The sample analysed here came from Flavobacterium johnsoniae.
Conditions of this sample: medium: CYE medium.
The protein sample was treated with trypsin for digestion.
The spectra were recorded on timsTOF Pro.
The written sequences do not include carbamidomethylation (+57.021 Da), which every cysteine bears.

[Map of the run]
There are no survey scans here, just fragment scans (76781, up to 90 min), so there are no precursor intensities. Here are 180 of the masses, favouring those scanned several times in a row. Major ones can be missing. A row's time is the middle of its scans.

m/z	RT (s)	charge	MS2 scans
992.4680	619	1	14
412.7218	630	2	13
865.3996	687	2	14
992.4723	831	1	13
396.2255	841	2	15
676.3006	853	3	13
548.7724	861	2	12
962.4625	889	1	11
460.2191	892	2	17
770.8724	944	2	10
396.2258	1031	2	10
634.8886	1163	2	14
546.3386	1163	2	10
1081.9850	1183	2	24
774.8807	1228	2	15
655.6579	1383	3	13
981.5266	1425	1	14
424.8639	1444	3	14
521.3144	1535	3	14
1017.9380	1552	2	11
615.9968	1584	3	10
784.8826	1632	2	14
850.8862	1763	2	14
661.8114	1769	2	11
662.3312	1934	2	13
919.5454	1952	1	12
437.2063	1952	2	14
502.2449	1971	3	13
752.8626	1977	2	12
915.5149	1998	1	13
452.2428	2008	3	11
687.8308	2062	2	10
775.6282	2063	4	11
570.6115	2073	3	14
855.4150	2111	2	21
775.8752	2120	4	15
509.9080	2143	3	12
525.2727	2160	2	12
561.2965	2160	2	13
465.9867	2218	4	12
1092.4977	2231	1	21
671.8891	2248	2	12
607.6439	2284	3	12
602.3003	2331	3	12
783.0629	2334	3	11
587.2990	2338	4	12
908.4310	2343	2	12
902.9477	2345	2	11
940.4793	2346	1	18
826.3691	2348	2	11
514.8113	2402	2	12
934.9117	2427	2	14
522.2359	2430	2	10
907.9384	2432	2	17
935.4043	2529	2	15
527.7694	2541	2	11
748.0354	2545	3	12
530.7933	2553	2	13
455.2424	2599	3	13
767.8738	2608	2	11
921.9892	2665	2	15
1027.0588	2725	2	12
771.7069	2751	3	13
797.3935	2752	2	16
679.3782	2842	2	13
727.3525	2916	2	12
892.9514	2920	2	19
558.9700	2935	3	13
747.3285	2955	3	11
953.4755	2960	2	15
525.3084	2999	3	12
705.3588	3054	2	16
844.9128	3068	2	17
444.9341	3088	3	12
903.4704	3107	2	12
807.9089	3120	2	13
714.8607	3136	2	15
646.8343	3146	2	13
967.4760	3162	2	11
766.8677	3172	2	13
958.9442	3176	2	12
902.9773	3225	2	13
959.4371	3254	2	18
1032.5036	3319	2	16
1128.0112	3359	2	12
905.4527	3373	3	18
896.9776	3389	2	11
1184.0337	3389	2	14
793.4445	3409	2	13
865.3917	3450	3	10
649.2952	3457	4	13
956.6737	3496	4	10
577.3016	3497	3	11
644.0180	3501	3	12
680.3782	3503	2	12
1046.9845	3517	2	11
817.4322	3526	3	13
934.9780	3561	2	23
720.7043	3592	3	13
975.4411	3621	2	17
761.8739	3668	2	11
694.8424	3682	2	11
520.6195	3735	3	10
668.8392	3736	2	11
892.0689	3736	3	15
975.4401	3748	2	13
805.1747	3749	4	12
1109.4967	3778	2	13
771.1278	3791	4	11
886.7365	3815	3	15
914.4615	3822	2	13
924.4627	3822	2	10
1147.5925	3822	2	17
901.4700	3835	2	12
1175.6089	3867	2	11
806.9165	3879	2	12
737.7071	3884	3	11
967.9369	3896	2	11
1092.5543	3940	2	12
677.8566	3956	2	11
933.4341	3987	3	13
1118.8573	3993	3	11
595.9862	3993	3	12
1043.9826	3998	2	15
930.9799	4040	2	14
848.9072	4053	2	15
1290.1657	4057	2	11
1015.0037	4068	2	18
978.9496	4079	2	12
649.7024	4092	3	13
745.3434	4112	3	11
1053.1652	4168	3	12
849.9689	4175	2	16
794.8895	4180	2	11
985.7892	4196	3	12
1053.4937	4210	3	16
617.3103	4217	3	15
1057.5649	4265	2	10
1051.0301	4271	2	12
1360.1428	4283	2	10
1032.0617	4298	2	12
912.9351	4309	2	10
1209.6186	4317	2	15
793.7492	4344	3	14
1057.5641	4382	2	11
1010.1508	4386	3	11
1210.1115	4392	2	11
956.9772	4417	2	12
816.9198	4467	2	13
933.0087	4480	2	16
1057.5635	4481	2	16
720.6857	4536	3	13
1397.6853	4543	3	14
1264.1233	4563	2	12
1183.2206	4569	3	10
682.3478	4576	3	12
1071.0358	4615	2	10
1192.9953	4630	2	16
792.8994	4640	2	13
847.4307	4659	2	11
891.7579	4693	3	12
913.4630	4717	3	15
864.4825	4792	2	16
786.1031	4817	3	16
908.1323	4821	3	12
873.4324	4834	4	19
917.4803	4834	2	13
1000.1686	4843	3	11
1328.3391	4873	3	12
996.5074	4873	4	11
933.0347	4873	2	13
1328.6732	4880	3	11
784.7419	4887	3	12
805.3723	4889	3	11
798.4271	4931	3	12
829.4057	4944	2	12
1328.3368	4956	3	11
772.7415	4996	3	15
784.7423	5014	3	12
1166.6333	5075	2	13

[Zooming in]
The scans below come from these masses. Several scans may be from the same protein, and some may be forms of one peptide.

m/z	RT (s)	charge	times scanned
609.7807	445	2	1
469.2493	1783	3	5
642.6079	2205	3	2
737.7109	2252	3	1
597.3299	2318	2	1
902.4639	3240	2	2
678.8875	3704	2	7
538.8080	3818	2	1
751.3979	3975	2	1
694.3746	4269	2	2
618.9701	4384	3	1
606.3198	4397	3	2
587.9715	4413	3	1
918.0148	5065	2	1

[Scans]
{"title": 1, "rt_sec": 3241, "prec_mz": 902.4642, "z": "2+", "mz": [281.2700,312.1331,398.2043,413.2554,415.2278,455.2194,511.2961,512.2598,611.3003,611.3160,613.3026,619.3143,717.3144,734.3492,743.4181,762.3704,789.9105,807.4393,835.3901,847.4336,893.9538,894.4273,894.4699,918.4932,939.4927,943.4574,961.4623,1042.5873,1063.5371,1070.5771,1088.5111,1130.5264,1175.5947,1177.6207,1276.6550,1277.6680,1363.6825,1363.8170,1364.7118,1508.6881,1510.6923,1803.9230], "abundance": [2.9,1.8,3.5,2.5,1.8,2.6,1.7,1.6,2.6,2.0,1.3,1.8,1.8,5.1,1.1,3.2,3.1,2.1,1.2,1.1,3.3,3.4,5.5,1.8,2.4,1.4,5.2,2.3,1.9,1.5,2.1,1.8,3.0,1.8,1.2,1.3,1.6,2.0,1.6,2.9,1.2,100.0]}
Ion assignments:
- y5+, 619.3143
- y6+ +D, 734.3492
- y7+ +I, 847.4336
- y8+ +N, 961.4623
- y10+ +LT, 1175.5947
- y11+ +T, 1276.6550
- y12+ +S, 1363.6825
- b11+, 1070.5771
- y6-NH3+, 717.3144
- y8-H2O+, 943.4574
- b7-H2O+, 611.3160
- b10-H2O+, 939.4927
- a11+, 1042.5873
- precursor-NH3++, 893.9538
- precursor+, 1803.9230
- y11+ iso1, 1277.6680
Peptide matches:
1) GGLNVSTLTNIDDNRSK - very likely, 90%
From: Outer membrane protein beta-barrel domain-containing protein (SAMN05444388_101864, A0A1M5HHW4)

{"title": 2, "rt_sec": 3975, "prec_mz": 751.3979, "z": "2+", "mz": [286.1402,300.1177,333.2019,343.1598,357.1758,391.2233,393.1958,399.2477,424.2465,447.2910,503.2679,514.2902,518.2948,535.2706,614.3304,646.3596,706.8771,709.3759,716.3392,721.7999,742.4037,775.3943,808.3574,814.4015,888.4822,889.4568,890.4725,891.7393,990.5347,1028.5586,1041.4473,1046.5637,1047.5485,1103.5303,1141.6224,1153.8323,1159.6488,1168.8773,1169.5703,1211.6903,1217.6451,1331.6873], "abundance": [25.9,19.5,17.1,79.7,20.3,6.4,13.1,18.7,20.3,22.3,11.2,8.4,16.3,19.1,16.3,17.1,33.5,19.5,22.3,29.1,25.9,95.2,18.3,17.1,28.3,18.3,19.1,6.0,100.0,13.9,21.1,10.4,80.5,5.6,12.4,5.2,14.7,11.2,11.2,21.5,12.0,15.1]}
Ion assignments:
- y4+, 518.2948
- y5+ +Q, 646.3596
- y6+ +E, 775.3943
- y7+ +I, 888.4822
- y9+ +GT, 1046.5637
- y10+ +I, 1159.6488
- y12+ +DG, 1331.6873
- b3+ +AVD, 286.1402
- b4+ +G, 343.1598
- y10-H2O+, 1141.6224
- y13-H2O++, 706.8771
- b8-H2O+, 709.3759
- precursor-H2O++, 742.4037
Peptide matches:
1) AVDGIGTIEQITER - near certain, 99%
From: Adenylate kinase (adk, A5FMV7)

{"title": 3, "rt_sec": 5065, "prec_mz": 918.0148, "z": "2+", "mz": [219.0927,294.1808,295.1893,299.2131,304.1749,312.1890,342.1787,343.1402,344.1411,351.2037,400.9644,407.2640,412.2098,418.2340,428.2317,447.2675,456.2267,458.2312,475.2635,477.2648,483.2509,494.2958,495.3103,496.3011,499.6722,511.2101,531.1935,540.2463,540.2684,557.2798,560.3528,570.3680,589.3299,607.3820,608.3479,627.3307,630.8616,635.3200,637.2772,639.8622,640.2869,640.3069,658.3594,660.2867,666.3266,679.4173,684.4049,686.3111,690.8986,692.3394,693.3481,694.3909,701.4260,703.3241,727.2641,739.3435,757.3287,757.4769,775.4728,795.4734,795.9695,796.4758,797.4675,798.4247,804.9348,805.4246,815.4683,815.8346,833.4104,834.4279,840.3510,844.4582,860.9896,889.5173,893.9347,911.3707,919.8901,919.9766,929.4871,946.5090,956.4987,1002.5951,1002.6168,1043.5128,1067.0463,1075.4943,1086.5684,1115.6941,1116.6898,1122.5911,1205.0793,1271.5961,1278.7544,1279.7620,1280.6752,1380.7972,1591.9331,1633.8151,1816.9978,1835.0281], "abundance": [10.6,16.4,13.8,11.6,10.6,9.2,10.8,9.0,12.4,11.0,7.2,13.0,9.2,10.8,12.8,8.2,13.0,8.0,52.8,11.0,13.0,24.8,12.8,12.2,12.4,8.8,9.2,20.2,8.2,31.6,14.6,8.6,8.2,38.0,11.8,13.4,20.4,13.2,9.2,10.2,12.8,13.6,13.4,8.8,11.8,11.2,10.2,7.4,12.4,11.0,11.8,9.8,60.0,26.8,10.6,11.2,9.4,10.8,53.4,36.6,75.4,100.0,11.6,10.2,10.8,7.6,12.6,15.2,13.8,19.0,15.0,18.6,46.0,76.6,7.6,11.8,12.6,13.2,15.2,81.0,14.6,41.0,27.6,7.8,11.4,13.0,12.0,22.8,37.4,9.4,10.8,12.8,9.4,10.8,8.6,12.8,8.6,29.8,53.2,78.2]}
Ion assignments:
- y2+ +FK, 294.1808
- y3+ +I, 407.2640
- y4+ +S, 494.2958
- y5+ +I, 607.3820
- y7+ +PA, 775.4728
- y8+ +N, 889.5173
- y9+ +I, 1002.5951
- y10+ +L, 1115.6941
- y11+ +Y, 1278.7544
- y14++ +PIT, 795.4734
- y15++ +M, 860.9896
- b3+ +NMP, 343.1402
- b4+ +I, 456.2267
- b5+ +T, 557.2798
- b7+ +YL, 833.4104
- b8+ +I, 946.5090
- y4-NH3+, 477.2648
- y11-H2O++, 630.8616
- b5-NH3+, 540.2463
- b6-NH3+, 703.3241
- b8-NH3+, 929.4871
- b9-NH3+, 1043.5128
- a4+, 428.2317
- a7+, 805.4246
- internal-PITYLI, 701.4260
- y11+ iso1, 1279.7620
Peptide matches:
1) NMPITYLINPAISIFK - near certain, 99%
From: Hypothetical lipoprotein (Fjoh_1666, A5FJC3)

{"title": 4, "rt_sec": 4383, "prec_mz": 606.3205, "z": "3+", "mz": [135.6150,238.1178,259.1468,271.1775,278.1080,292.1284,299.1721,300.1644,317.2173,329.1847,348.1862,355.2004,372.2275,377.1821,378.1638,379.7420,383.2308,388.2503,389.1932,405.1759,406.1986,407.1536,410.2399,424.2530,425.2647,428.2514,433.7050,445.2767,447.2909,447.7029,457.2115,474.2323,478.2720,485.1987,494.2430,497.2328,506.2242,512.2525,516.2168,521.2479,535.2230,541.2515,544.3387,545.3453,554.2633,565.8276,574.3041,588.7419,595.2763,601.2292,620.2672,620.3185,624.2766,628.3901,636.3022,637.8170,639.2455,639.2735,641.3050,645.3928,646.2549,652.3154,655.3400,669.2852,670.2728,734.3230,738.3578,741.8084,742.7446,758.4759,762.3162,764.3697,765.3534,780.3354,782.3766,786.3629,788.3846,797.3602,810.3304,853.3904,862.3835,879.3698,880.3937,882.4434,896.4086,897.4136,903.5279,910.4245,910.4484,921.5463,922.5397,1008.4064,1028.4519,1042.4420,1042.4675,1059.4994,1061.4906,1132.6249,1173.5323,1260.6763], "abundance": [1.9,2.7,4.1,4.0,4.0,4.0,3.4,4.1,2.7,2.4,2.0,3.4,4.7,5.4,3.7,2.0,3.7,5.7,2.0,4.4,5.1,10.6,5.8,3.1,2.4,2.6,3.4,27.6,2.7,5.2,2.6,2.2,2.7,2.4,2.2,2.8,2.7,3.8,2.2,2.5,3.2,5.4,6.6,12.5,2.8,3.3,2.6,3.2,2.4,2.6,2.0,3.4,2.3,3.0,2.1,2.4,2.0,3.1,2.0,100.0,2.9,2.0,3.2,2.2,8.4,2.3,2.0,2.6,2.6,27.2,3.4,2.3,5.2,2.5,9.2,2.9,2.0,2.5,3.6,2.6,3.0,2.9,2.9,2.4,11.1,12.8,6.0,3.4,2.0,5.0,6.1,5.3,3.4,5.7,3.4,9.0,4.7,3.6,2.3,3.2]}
Ion assignments:
- y3+ +VAK, 317.2173
- y4+ +A, 388.2503
- y5+ +G, 445.2767
- y6+ +V, 544.3387
- y7+ +T, 645.3928
- y8+ +L, 758.4759
- y8++, 379.7420
- y9+ +Y, 921.5463
- b3+ +YVN, 377.1821
- b5+ +YE, 669.2852
- b6+ +L, 782.3766
- b7+ +N, 896.4086
- y5-NH3+, 428.2514
- y9-H2O+, 903.5279
- y11-H2O++, 565.8276
- y12-NH3+, 1260.6763
- b6-H2O+, 764.3697
- b6-NH3+, 765.3534
- b8-NH3+, 1042.4420
- internal-GAVA, 299.1721
- internal-YEL, 406.1986
- internal-NYE, 407.1536
- internal-VNYE, 506.2242
Peptide matches:
1) YVNYELNYLTVGAVAK - near certain, 99%
From: Outer membrane protein beta-barrel domain-containing protein (SAMN05444388_101864, A0A1M5HHW4)

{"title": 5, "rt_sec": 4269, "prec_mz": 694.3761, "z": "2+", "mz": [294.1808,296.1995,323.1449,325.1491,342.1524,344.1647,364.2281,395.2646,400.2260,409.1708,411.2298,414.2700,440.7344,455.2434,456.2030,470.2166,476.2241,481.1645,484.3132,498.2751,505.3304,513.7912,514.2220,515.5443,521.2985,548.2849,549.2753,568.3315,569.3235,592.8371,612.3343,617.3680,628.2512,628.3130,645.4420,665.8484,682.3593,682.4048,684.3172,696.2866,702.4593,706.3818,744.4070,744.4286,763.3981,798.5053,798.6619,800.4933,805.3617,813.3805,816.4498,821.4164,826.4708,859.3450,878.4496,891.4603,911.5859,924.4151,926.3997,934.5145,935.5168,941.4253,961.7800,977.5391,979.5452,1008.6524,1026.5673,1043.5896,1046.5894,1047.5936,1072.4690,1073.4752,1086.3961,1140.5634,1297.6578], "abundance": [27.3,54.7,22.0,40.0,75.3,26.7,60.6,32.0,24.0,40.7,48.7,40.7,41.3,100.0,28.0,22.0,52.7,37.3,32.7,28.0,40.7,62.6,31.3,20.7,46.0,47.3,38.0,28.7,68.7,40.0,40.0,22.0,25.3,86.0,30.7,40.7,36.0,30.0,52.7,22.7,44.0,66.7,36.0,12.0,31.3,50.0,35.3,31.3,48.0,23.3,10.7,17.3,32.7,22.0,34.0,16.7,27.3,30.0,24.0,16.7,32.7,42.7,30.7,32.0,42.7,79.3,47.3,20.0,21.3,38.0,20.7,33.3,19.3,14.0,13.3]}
Ion assignments:
- y2+ +FK, 294.1808
- y6+, 706.3818
- y7+ +G, 763.3981
- y10+ +ILG, 1046.5894
- y12++ +FH, 665.8484
- b3+ +GFH, 342.1524
- b4+ +I, 455.2434
- b5+ +L, 568.3315
- b7+ +GG, 682.3593
- b10+ +PSL, 979.5452
Peptide matches:
1) GFHILGGPSLDFK - near certain, 99%
From: Outer membrane protein beta-barrel domain-containing protein (SAMN05444388_101864, A0A1M5HHW4)

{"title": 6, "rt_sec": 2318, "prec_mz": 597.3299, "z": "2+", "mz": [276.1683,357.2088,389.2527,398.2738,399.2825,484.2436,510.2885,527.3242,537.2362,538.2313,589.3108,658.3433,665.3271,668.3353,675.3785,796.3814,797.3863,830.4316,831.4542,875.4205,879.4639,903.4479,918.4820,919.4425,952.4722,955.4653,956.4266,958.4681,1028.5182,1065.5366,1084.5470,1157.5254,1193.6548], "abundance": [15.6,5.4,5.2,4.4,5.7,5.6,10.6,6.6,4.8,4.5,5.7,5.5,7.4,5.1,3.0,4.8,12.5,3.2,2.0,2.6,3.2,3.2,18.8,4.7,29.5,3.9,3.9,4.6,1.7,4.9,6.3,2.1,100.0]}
Ion assignments:
- y2+ +TR, 276.1683
- y6+, 796.3814
- y8+ +GV, 952.4722
- y9+ +L, 1065.5366
- b4+, 398.2738
- b5+ +E, 527.3242
- b8+ +LYD, 918.4820
- y4-NH3+, 537.2362
- b5-NH3+, 510.2885
- precursor+, 1193.6548
Peptide matches:
1) KLGVELYDTR - near certain, 99%
From: Hypothetical lipoprotein (Fjoh_1666, A5FJC3)

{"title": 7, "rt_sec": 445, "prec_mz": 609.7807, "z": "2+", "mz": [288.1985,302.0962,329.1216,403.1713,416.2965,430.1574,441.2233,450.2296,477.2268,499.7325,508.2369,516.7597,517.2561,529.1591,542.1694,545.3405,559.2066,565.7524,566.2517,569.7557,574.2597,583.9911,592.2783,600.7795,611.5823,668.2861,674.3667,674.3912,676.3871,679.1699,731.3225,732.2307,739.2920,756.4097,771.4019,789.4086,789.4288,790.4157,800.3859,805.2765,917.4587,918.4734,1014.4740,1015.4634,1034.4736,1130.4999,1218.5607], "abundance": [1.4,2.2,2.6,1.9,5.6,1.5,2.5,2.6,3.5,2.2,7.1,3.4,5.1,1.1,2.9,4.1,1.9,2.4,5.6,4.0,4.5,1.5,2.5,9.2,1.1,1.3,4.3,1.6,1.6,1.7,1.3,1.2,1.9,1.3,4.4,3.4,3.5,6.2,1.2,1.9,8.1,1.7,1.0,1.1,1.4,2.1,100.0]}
Ion assignments:
- y2+ +IR, 288.1985
- y3+ +K, 416.2965
- y4+ +E, 545.3405
- y5+ +E, 674.3912
- y6+ +D, 789.4086
- y7+ +Q, 917.4587
- y8++ +D, 516.7597
- y9++ +D, 574.2597
- b3+ +ADD, 302.0962
- b4+ +Q, 430.1574
- y6-H2O+, 771.4019
- y7-H2O++, 450.2296
- y8-H2O+, 1014.4740
- y8-NH3+, 1015.4634
- y8-NH3++, 508.2369
- y9-NH3+, 1130.4999
- y9-NH3++, 565.7524
- precursor-H2O++, 600.7795
- precursor+, 1218.5607
Peptide matches:
1) ADDQDEEKIR - near certain, 99%
From: Adenylate kinase (adk, A5FMV7)

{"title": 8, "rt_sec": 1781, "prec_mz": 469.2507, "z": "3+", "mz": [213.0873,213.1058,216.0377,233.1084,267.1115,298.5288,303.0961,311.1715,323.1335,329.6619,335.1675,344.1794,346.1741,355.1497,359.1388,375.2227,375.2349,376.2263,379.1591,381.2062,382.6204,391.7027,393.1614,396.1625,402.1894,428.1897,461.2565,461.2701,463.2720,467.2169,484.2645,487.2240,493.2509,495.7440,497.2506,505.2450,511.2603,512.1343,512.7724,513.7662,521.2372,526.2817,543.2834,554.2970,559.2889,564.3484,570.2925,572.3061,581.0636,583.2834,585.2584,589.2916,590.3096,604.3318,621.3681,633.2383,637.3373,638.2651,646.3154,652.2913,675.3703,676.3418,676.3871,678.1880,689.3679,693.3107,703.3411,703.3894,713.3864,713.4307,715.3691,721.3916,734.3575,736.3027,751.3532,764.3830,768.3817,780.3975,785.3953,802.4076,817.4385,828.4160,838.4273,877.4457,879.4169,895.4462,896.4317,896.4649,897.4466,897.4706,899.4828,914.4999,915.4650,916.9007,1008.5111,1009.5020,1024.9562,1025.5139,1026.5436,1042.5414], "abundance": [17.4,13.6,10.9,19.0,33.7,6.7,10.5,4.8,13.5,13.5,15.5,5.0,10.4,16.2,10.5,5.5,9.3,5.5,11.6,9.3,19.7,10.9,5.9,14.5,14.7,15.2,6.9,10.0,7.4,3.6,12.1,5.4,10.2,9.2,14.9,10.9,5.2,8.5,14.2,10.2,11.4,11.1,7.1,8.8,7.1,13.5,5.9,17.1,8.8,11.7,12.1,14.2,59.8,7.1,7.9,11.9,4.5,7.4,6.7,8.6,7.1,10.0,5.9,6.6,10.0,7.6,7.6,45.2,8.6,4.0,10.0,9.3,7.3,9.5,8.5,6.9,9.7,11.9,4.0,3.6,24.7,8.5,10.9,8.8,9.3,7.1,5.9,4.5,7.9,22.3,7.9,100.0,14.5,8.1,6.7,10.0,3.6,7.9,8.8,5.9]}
Ion assignments:
- y4+, 461.2701
- y5+ +E, 590.3096
- y6+ +L, 703.3894
- y7+ +N, 817.4385
- y8+ +P, 914.4999
- y9+ +Q, 1042.5414
- b5+, 589.2916
- b6+ +N, 703.3411
- y5-H2O+, 572.3061
- y8-H2O+, 896.4649
- y8-NH3+, 897.4706
- y9-NH3+, 1025.5139
- y9-H2O++, 512.7724
- b3-H2O+, 346.1741
Peptide matches:
1) YSIQPNLEEGKK - near certain, 99%
From: Hypothetical lipoprotein (Fjoh_1666, A5FJC3)

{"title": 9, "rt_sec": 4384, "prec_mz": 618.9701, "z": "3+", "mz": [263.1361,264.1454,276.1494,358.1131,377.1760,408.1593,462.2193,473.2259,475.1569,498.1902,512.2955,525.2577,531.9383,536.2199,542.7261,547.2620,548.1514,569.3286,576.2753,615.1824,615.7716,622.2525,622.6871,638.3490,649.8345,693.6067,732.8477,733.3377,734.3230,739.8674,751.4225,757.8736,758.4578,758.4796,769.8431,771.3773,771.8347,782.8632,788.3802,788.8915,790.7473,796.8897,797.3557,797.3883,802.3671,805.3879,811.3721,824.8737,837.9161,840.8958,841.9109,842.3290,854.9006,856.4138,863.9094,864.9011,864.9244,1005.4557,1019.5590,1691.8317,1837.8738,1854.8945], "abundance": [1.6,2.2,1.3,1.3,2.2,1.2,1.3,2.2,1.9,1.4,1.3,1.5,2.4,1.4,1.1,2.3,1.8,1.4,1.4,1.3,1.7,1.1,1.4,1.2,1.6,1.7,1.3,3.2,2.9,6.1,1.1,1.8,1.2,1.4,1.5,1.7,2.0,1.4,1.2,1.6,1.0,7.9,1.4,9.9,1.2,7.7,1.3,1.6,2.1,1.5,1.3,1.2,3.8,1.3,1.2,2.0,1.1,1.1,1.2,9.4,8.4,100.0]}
Ion assignments:
- y8+, 758.4796
- y13++, 739.8674
- y14++ +N, 796.8897
- y15+ +V, 1691.8317
- b2+ +YV, 263.1361
- b3+ +N, 377.1760
- y14-NH3++, 788.3802
- y15-NH3++, 837.9161
- precursor+, 1854.8945
- y14++ iso1, 797.3883
Peptide matches:
1) YVNYELNYLTVGAVAK + a calcium ion in place of two protons (+37.947 Da) (site open) - long shot, 35%
From: Outer membrane protein beta-barrel domain-containing protein (SAMN05444388_101864, A0A1M5HHW4), if the peptide is right

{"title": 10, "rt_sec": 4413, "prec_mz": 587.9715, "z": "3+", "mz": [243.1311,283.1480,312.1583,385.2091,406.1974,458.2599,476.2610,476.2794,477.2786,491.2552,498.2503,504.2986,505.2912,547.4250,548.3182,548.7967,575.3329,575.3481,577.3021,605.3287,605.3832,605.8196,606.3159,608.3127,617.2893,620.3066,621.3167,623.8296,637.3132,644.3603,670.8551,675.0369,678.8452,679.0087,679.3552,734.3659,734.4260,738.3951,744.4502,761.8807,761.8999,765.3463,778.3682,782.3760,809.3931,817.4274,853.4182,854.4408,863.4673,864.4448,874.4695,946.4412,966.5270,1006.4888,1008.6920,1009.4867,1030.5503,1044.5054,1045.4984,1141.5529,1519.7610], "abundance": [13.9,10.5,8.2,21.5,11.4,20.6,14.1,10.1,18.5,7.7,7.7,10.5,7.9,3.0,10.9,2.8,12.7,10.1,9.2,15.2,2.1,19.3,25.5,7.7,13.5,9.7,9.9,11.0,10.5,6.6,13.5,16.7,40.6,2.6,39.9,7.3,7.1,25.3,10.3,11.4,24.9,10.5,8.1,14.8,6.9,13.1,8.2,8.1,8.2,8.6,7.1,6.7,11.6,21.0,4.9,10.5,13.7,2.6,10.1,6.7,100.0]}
Ion assignments:
- y4+, 476.2794
- y5+ +V, 575.3329
- y6+ +Y, 738.3951
- y7+ +D, 853.4182
- y8+ +L, 966.5270
- y10++ +DK, 605.3287
- y11++ +F, 678.8452
- y12+ +Y, 1519.7610
- b2+ +EI, 243.1311
- b3+ +Y, 406.1974
- y4-H2O+, 458.2599
- b6-H2O+, 778.3682
- b8-H2O+, 1006.4888
Peptide matches:
1) EIYFDKLDYVLDTK - near certain, 99%
From: Hypothetical lipoprotein (Fjoh_1666, A5FJC3)

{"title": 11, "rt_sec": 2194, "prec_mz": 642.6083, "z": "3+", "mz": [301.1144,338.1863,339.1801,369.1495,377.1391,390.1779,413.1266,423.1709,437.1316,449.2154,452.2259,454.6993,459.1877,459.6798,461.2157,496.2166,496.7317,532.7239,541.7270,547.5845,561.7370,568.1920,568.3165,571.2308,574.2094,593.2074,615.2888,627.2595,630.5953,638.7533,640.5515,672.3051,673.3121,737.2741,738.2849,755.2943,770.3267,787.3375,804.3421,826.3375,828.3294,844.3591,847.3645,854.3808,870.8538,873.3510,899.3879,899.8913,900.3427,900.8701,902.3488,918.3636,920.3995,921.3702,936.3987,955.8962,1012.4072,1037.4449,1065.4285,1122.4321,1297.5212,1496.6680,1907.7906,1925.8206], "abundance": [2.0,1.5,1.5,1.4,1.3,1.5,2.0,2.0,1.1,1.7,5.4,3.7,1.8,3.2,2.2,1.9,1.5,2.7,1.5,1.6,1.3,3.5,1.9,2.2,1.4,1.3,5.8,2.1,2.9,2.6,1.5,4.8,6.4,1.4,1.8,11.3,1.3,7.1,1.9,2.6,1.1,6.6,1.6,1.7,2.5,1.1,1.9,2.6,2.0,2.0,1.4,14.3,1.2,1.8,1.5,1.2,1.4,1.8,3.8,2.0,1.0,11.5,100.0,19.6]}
Ion assignments:
- y2+ +YR, 338.1863
- y3+ +N, 452.2259
- y4+ +Y, 615.2888
- y5+ +G, 672.3051
- y6+ +N[Deamidated], 787.3375
- y7+ +G, 844.3591
- y8++ +F, 496.2166
- y12+, 1496.6680
- y14++ +DE, 870.8538
- y15++ +G, 899.3879
- b3+ +QGD, 301.1144
- b9++, 541.7270
- y13-H2O++, 804.3421
- b4-NH3+, 413.1266
- b7-NH3+, 755.2943
- b8-NH3+, 918.3636
- b8-H2O++, 459.1877
- b8-NH3++, 459.6798
- b9-NH3+, 1065.4285
- b9-H2O++, 532.7239
- b10-NH3+, 1122.4321
- b10-NH3++, 561.7370
- internal-REY, 449.2154
- y15++ iso1, 899.8913
Peptide matches:
1) QGDEGREYFGN[Deamidated]GYNYR - near certain, 99%
From: Outer membrane protein beta-barrel domain-containing protein (SAMN05444388_101864, A0A1M5HHW4)

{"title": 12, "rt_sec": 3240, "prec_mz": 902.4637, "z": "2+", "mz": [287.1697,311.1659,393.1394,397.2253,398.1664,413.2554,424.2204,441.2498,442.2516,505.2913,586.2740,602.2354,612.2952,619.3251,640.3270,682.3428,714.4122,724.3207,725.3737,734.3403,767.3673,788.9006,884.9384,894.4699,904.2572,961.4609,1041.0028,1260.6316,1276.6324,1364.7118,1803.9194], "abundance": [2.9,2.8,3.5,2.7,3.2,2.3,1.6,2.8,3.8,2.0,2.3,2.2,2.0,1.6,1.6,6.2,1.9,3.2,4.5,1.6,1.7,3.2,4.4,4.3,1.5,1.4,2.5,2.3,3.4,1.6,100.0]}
Same precursor as scan 1 and at about the same time. Shared peaks include scan 1's y5+, y6+, y8+ and y11+.
Ion assignments:
- y5+, 619.3251
- y6+ +D, 734.3403
- y8+ +NI, 961.4609
- y11+ +TLT, 1276.6324
- y12++ +S, 682.3428
- y14++ +NV, 788.9006
- b5+, 441.2498
- b5-NH3+, 424.2204
- b7-NH3+, 612.2952
- b8-NH3+, 725.3737
- precursor+, 1803.9194
Peptide matches:
1) GGLNVSTLTNIDDNRSK - very likely, 90%
From: Outer membrane protein beta-barrel domain-containing protein (SAMN05444388_101864, A0A1M5HHW4)

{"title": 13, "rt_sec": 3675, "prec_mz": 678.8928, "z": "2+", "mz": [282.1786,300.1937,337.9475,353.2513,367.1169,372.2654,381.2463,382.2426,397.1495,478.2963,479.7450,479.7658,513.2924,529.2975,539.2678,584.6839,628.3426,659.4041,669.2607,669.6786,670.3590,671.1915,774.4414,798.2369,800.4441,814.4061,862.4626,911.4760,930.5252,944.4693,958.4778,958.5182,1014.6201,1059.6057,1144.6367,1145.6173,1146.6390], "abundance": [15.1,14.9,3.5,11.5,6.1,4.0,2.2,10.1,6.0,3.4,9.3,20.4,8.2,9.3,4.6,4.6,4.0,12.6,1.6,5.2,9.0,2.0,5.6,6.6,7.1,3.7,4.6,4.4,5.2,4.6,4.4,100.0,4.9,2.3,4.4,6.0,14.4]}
Ion assignments:
- y7+, 659.4041
- y8+ +D, 774.4414
- y10+ +PS, 958.5182
- y10++, 479.7658
- y11++ +V, 529.2975
- y12+ +S, 1144.6367
- b3+ +LVS, 300.1937
- b3-H2O+, 282.1786
- b4-H2O+, 381.2463
- b5-H2O+, 478.2963
Peptide matches:
1) LVSVPSDTALGGLK - very likely, 90%
From: Aspartate kinase (SAMN05444388_101444, A0A1M5GK88)

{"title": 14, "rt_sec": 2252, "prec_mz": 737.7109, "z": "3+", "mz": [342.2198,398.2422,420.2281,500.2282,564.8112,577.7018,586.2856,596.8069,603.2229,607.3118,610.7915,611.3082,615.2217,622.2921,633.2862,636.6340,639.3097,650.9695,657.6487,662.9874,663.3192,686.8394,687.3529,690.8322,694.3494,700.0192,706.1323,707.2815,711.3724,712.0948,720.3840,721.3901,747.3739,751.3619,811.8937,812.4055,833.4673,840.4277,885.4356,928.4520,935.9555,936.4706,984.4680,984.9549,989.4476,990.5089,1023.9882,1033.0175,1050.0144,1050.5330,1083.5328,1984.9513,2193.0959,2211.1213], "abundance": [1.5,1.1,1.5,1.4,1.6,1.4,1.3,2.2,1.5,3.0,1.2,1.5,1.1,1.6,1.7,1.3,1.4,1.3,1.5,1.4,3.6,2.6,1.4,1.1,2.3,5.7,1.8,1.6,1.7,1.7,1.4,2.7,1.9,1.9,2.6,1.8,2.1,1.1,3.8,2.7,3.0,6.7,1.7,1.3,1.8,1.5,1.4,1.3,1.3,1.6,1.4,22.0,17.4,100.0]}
Ion assignments:
- y6+, 607.3118
- y7+ +I, 720.3840
- y8+ +L, 833.4673
- y11++ +HGT, 564.8112
- y15++, 811.8937
- y16++ +F, 885.4356
- y17++ +T, 935.9555
- y18+ +N, 1984.9513
- y19+++ +L, 700.0192
- b7+, 840.4277
- b9+ +EN, 1083.5328
- b10++ +H, 610.7915
- b11++ +G, 639.3097
- b19++, 1033.0175
- y18-NH3++, 984.4680
- b19-H2O++, 1023.9882
- precursor+, 2211.1213
- internal-TFNH, 500.2282
Peptide matches:
1) ILNTFNHENHGTLITSNSAK - near certain, 99%
From: Aspartate kinase (SAMN05444388_101444, A0A1M5GK88)

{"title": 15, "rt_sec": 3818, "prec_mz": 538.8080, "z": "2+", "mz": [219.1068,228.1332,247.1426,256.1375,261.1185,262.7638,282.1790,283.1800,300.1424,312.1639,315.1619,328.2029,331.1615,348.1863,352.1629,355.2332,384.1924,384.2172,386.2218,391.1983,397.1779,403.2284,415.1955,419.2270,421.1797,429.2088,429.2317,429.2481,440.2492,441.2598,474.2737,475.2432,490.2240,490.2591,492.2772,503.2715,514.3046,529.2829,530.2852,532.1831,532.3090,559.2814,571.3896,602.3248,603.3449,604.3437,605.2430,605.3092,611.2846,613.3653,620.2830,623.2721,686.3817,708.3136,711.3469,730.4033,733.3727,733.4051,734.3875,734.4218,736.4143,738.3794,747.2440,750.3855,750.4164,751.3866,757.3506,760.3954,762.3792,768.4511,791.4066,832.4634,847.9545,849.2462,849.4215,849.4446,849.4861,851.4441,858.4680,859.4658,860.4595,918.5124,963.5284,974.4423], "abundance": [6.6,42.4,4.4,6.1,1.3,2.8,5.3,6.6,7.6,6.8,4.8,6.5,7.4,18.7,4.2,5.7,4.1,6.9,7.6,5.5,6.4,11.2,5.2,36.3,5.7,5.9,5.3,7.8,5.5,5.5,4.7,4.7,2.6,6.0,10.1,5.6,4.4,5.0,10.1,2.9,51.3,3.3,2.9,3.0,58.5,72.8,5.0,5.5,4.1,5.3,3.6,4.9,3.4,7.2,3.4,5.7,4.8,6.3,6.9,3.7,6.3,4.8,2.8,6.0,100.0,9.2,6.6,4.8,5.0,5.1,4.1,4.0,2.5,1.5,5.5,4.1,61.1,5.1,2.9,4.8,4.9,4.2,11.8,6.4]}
Ion assignments:
- y3+ +NSK, 348.1863
- y4+ +A, 419.2270
- y5+ +I, 532.3090
- y6+ +A, 603.3449
- y7+ +F, 750.4164
- y8+ +V, 849.4861
- y9+ +N, 963.5284
- b2+ +LN, 228.1332
- b4+ +VF, 474.2737
- y3-NH3+, 331.1615
- y5-H2O+, 514.3046
- y8-NH3+, 832.4634
- internal-VF, 247.1426
Peptide matches:
1) LNVFAIANSK - near certain, 99%
From: Aspartate kinase (SAMN05444388_101444, A0A1M5GK88)

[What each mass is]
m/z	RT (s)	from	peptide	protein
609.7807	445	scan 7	ADDQDEEKIR	adk
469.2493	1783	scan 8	YSIQPNLEEGKK	Hypothetical lipoprotein (A5FJC3)
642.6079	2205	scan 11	QGDEGREYFGN[Deamidated]GYNYR	Outer membrane protein beta-barrel domain-containing protein (A0A1M5HHW4)
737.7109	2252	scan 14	ILNTFNHENHGTLITSNSAK	Aspartate kinase (A0A1M5GK88)
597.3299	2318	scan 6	KLGVELYDTR	Hypothetical lipoprotein (A5FJC3)
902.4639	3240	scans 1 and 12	GGLNVSTLTNIDDNRSK	Outer membrane protein beta-barrel domain-containing protein (A0A1M5HHW4)
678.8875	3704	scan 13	LVSVPSDTALGGLK	Aspartate kinase (A0A1M5GK88)
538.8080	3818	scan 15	LNVFAIANSK	Aspartate kinase (A0A1M5GK88)
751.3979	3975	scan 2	AVDGIGTIEQITER	adk
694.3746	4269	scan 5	GFHILGGPSLDFK	Outer membrane protein beta-barrel domain-containing protein (A0A1M5HHW4)
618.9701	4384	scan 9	YVNYELNYLTVGAVAK with a calcium ion in place of two protons (+37.947 Da); the site is not settled (only a guess)	Outer membrane protein beta-barrel domain-containing protein (A0A1M5HHW4), if the peptide is right
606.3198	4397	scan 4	YVNYELNYLTVGAVAK	Outer membrane protein beta-barrel domain-containing protein (A0A1M5HHW4)
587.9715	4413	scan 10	EIYFDKLDYVLDTK	Hypothetical lipoprotein (A5FJC3)
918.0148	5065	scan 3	NMPITYLINPAISIFK	Hypothetical lipoprotein (A5FJC3)

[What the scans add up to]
- Scans 1, 4, 5, 11 and 12: 4 peptides of Outer membrane protein beta-barrel domain-containing protein (SAMN05444388_101864, A0A1M5HHW4). These scans cover residues 30-46, 74-105 and 112-124 of its 200 residues. Scan 9 may belong here too.
- Scans 2 and 7: 2 peptides of Adenylate kinase (adk, A5FMV7). These scans cover residues 135-144 and 169-182 of its 190 residues.
- Scans 3, 6, 8 and 10: 4 peptides of Hypothetical lipoprotein (Fjoh_1666, A5FJC3). These scans cover residues 122-131, 175-190, 365-378 and 403-414 of its 468 residues.
- Scans 13, 14 and 15: 3 peptides of Aspartate kinase (SAMN05444388_101444, A0A1M5GK88). These scans cover residues 271-290, 482-491 and 746-759 of its 804 residues.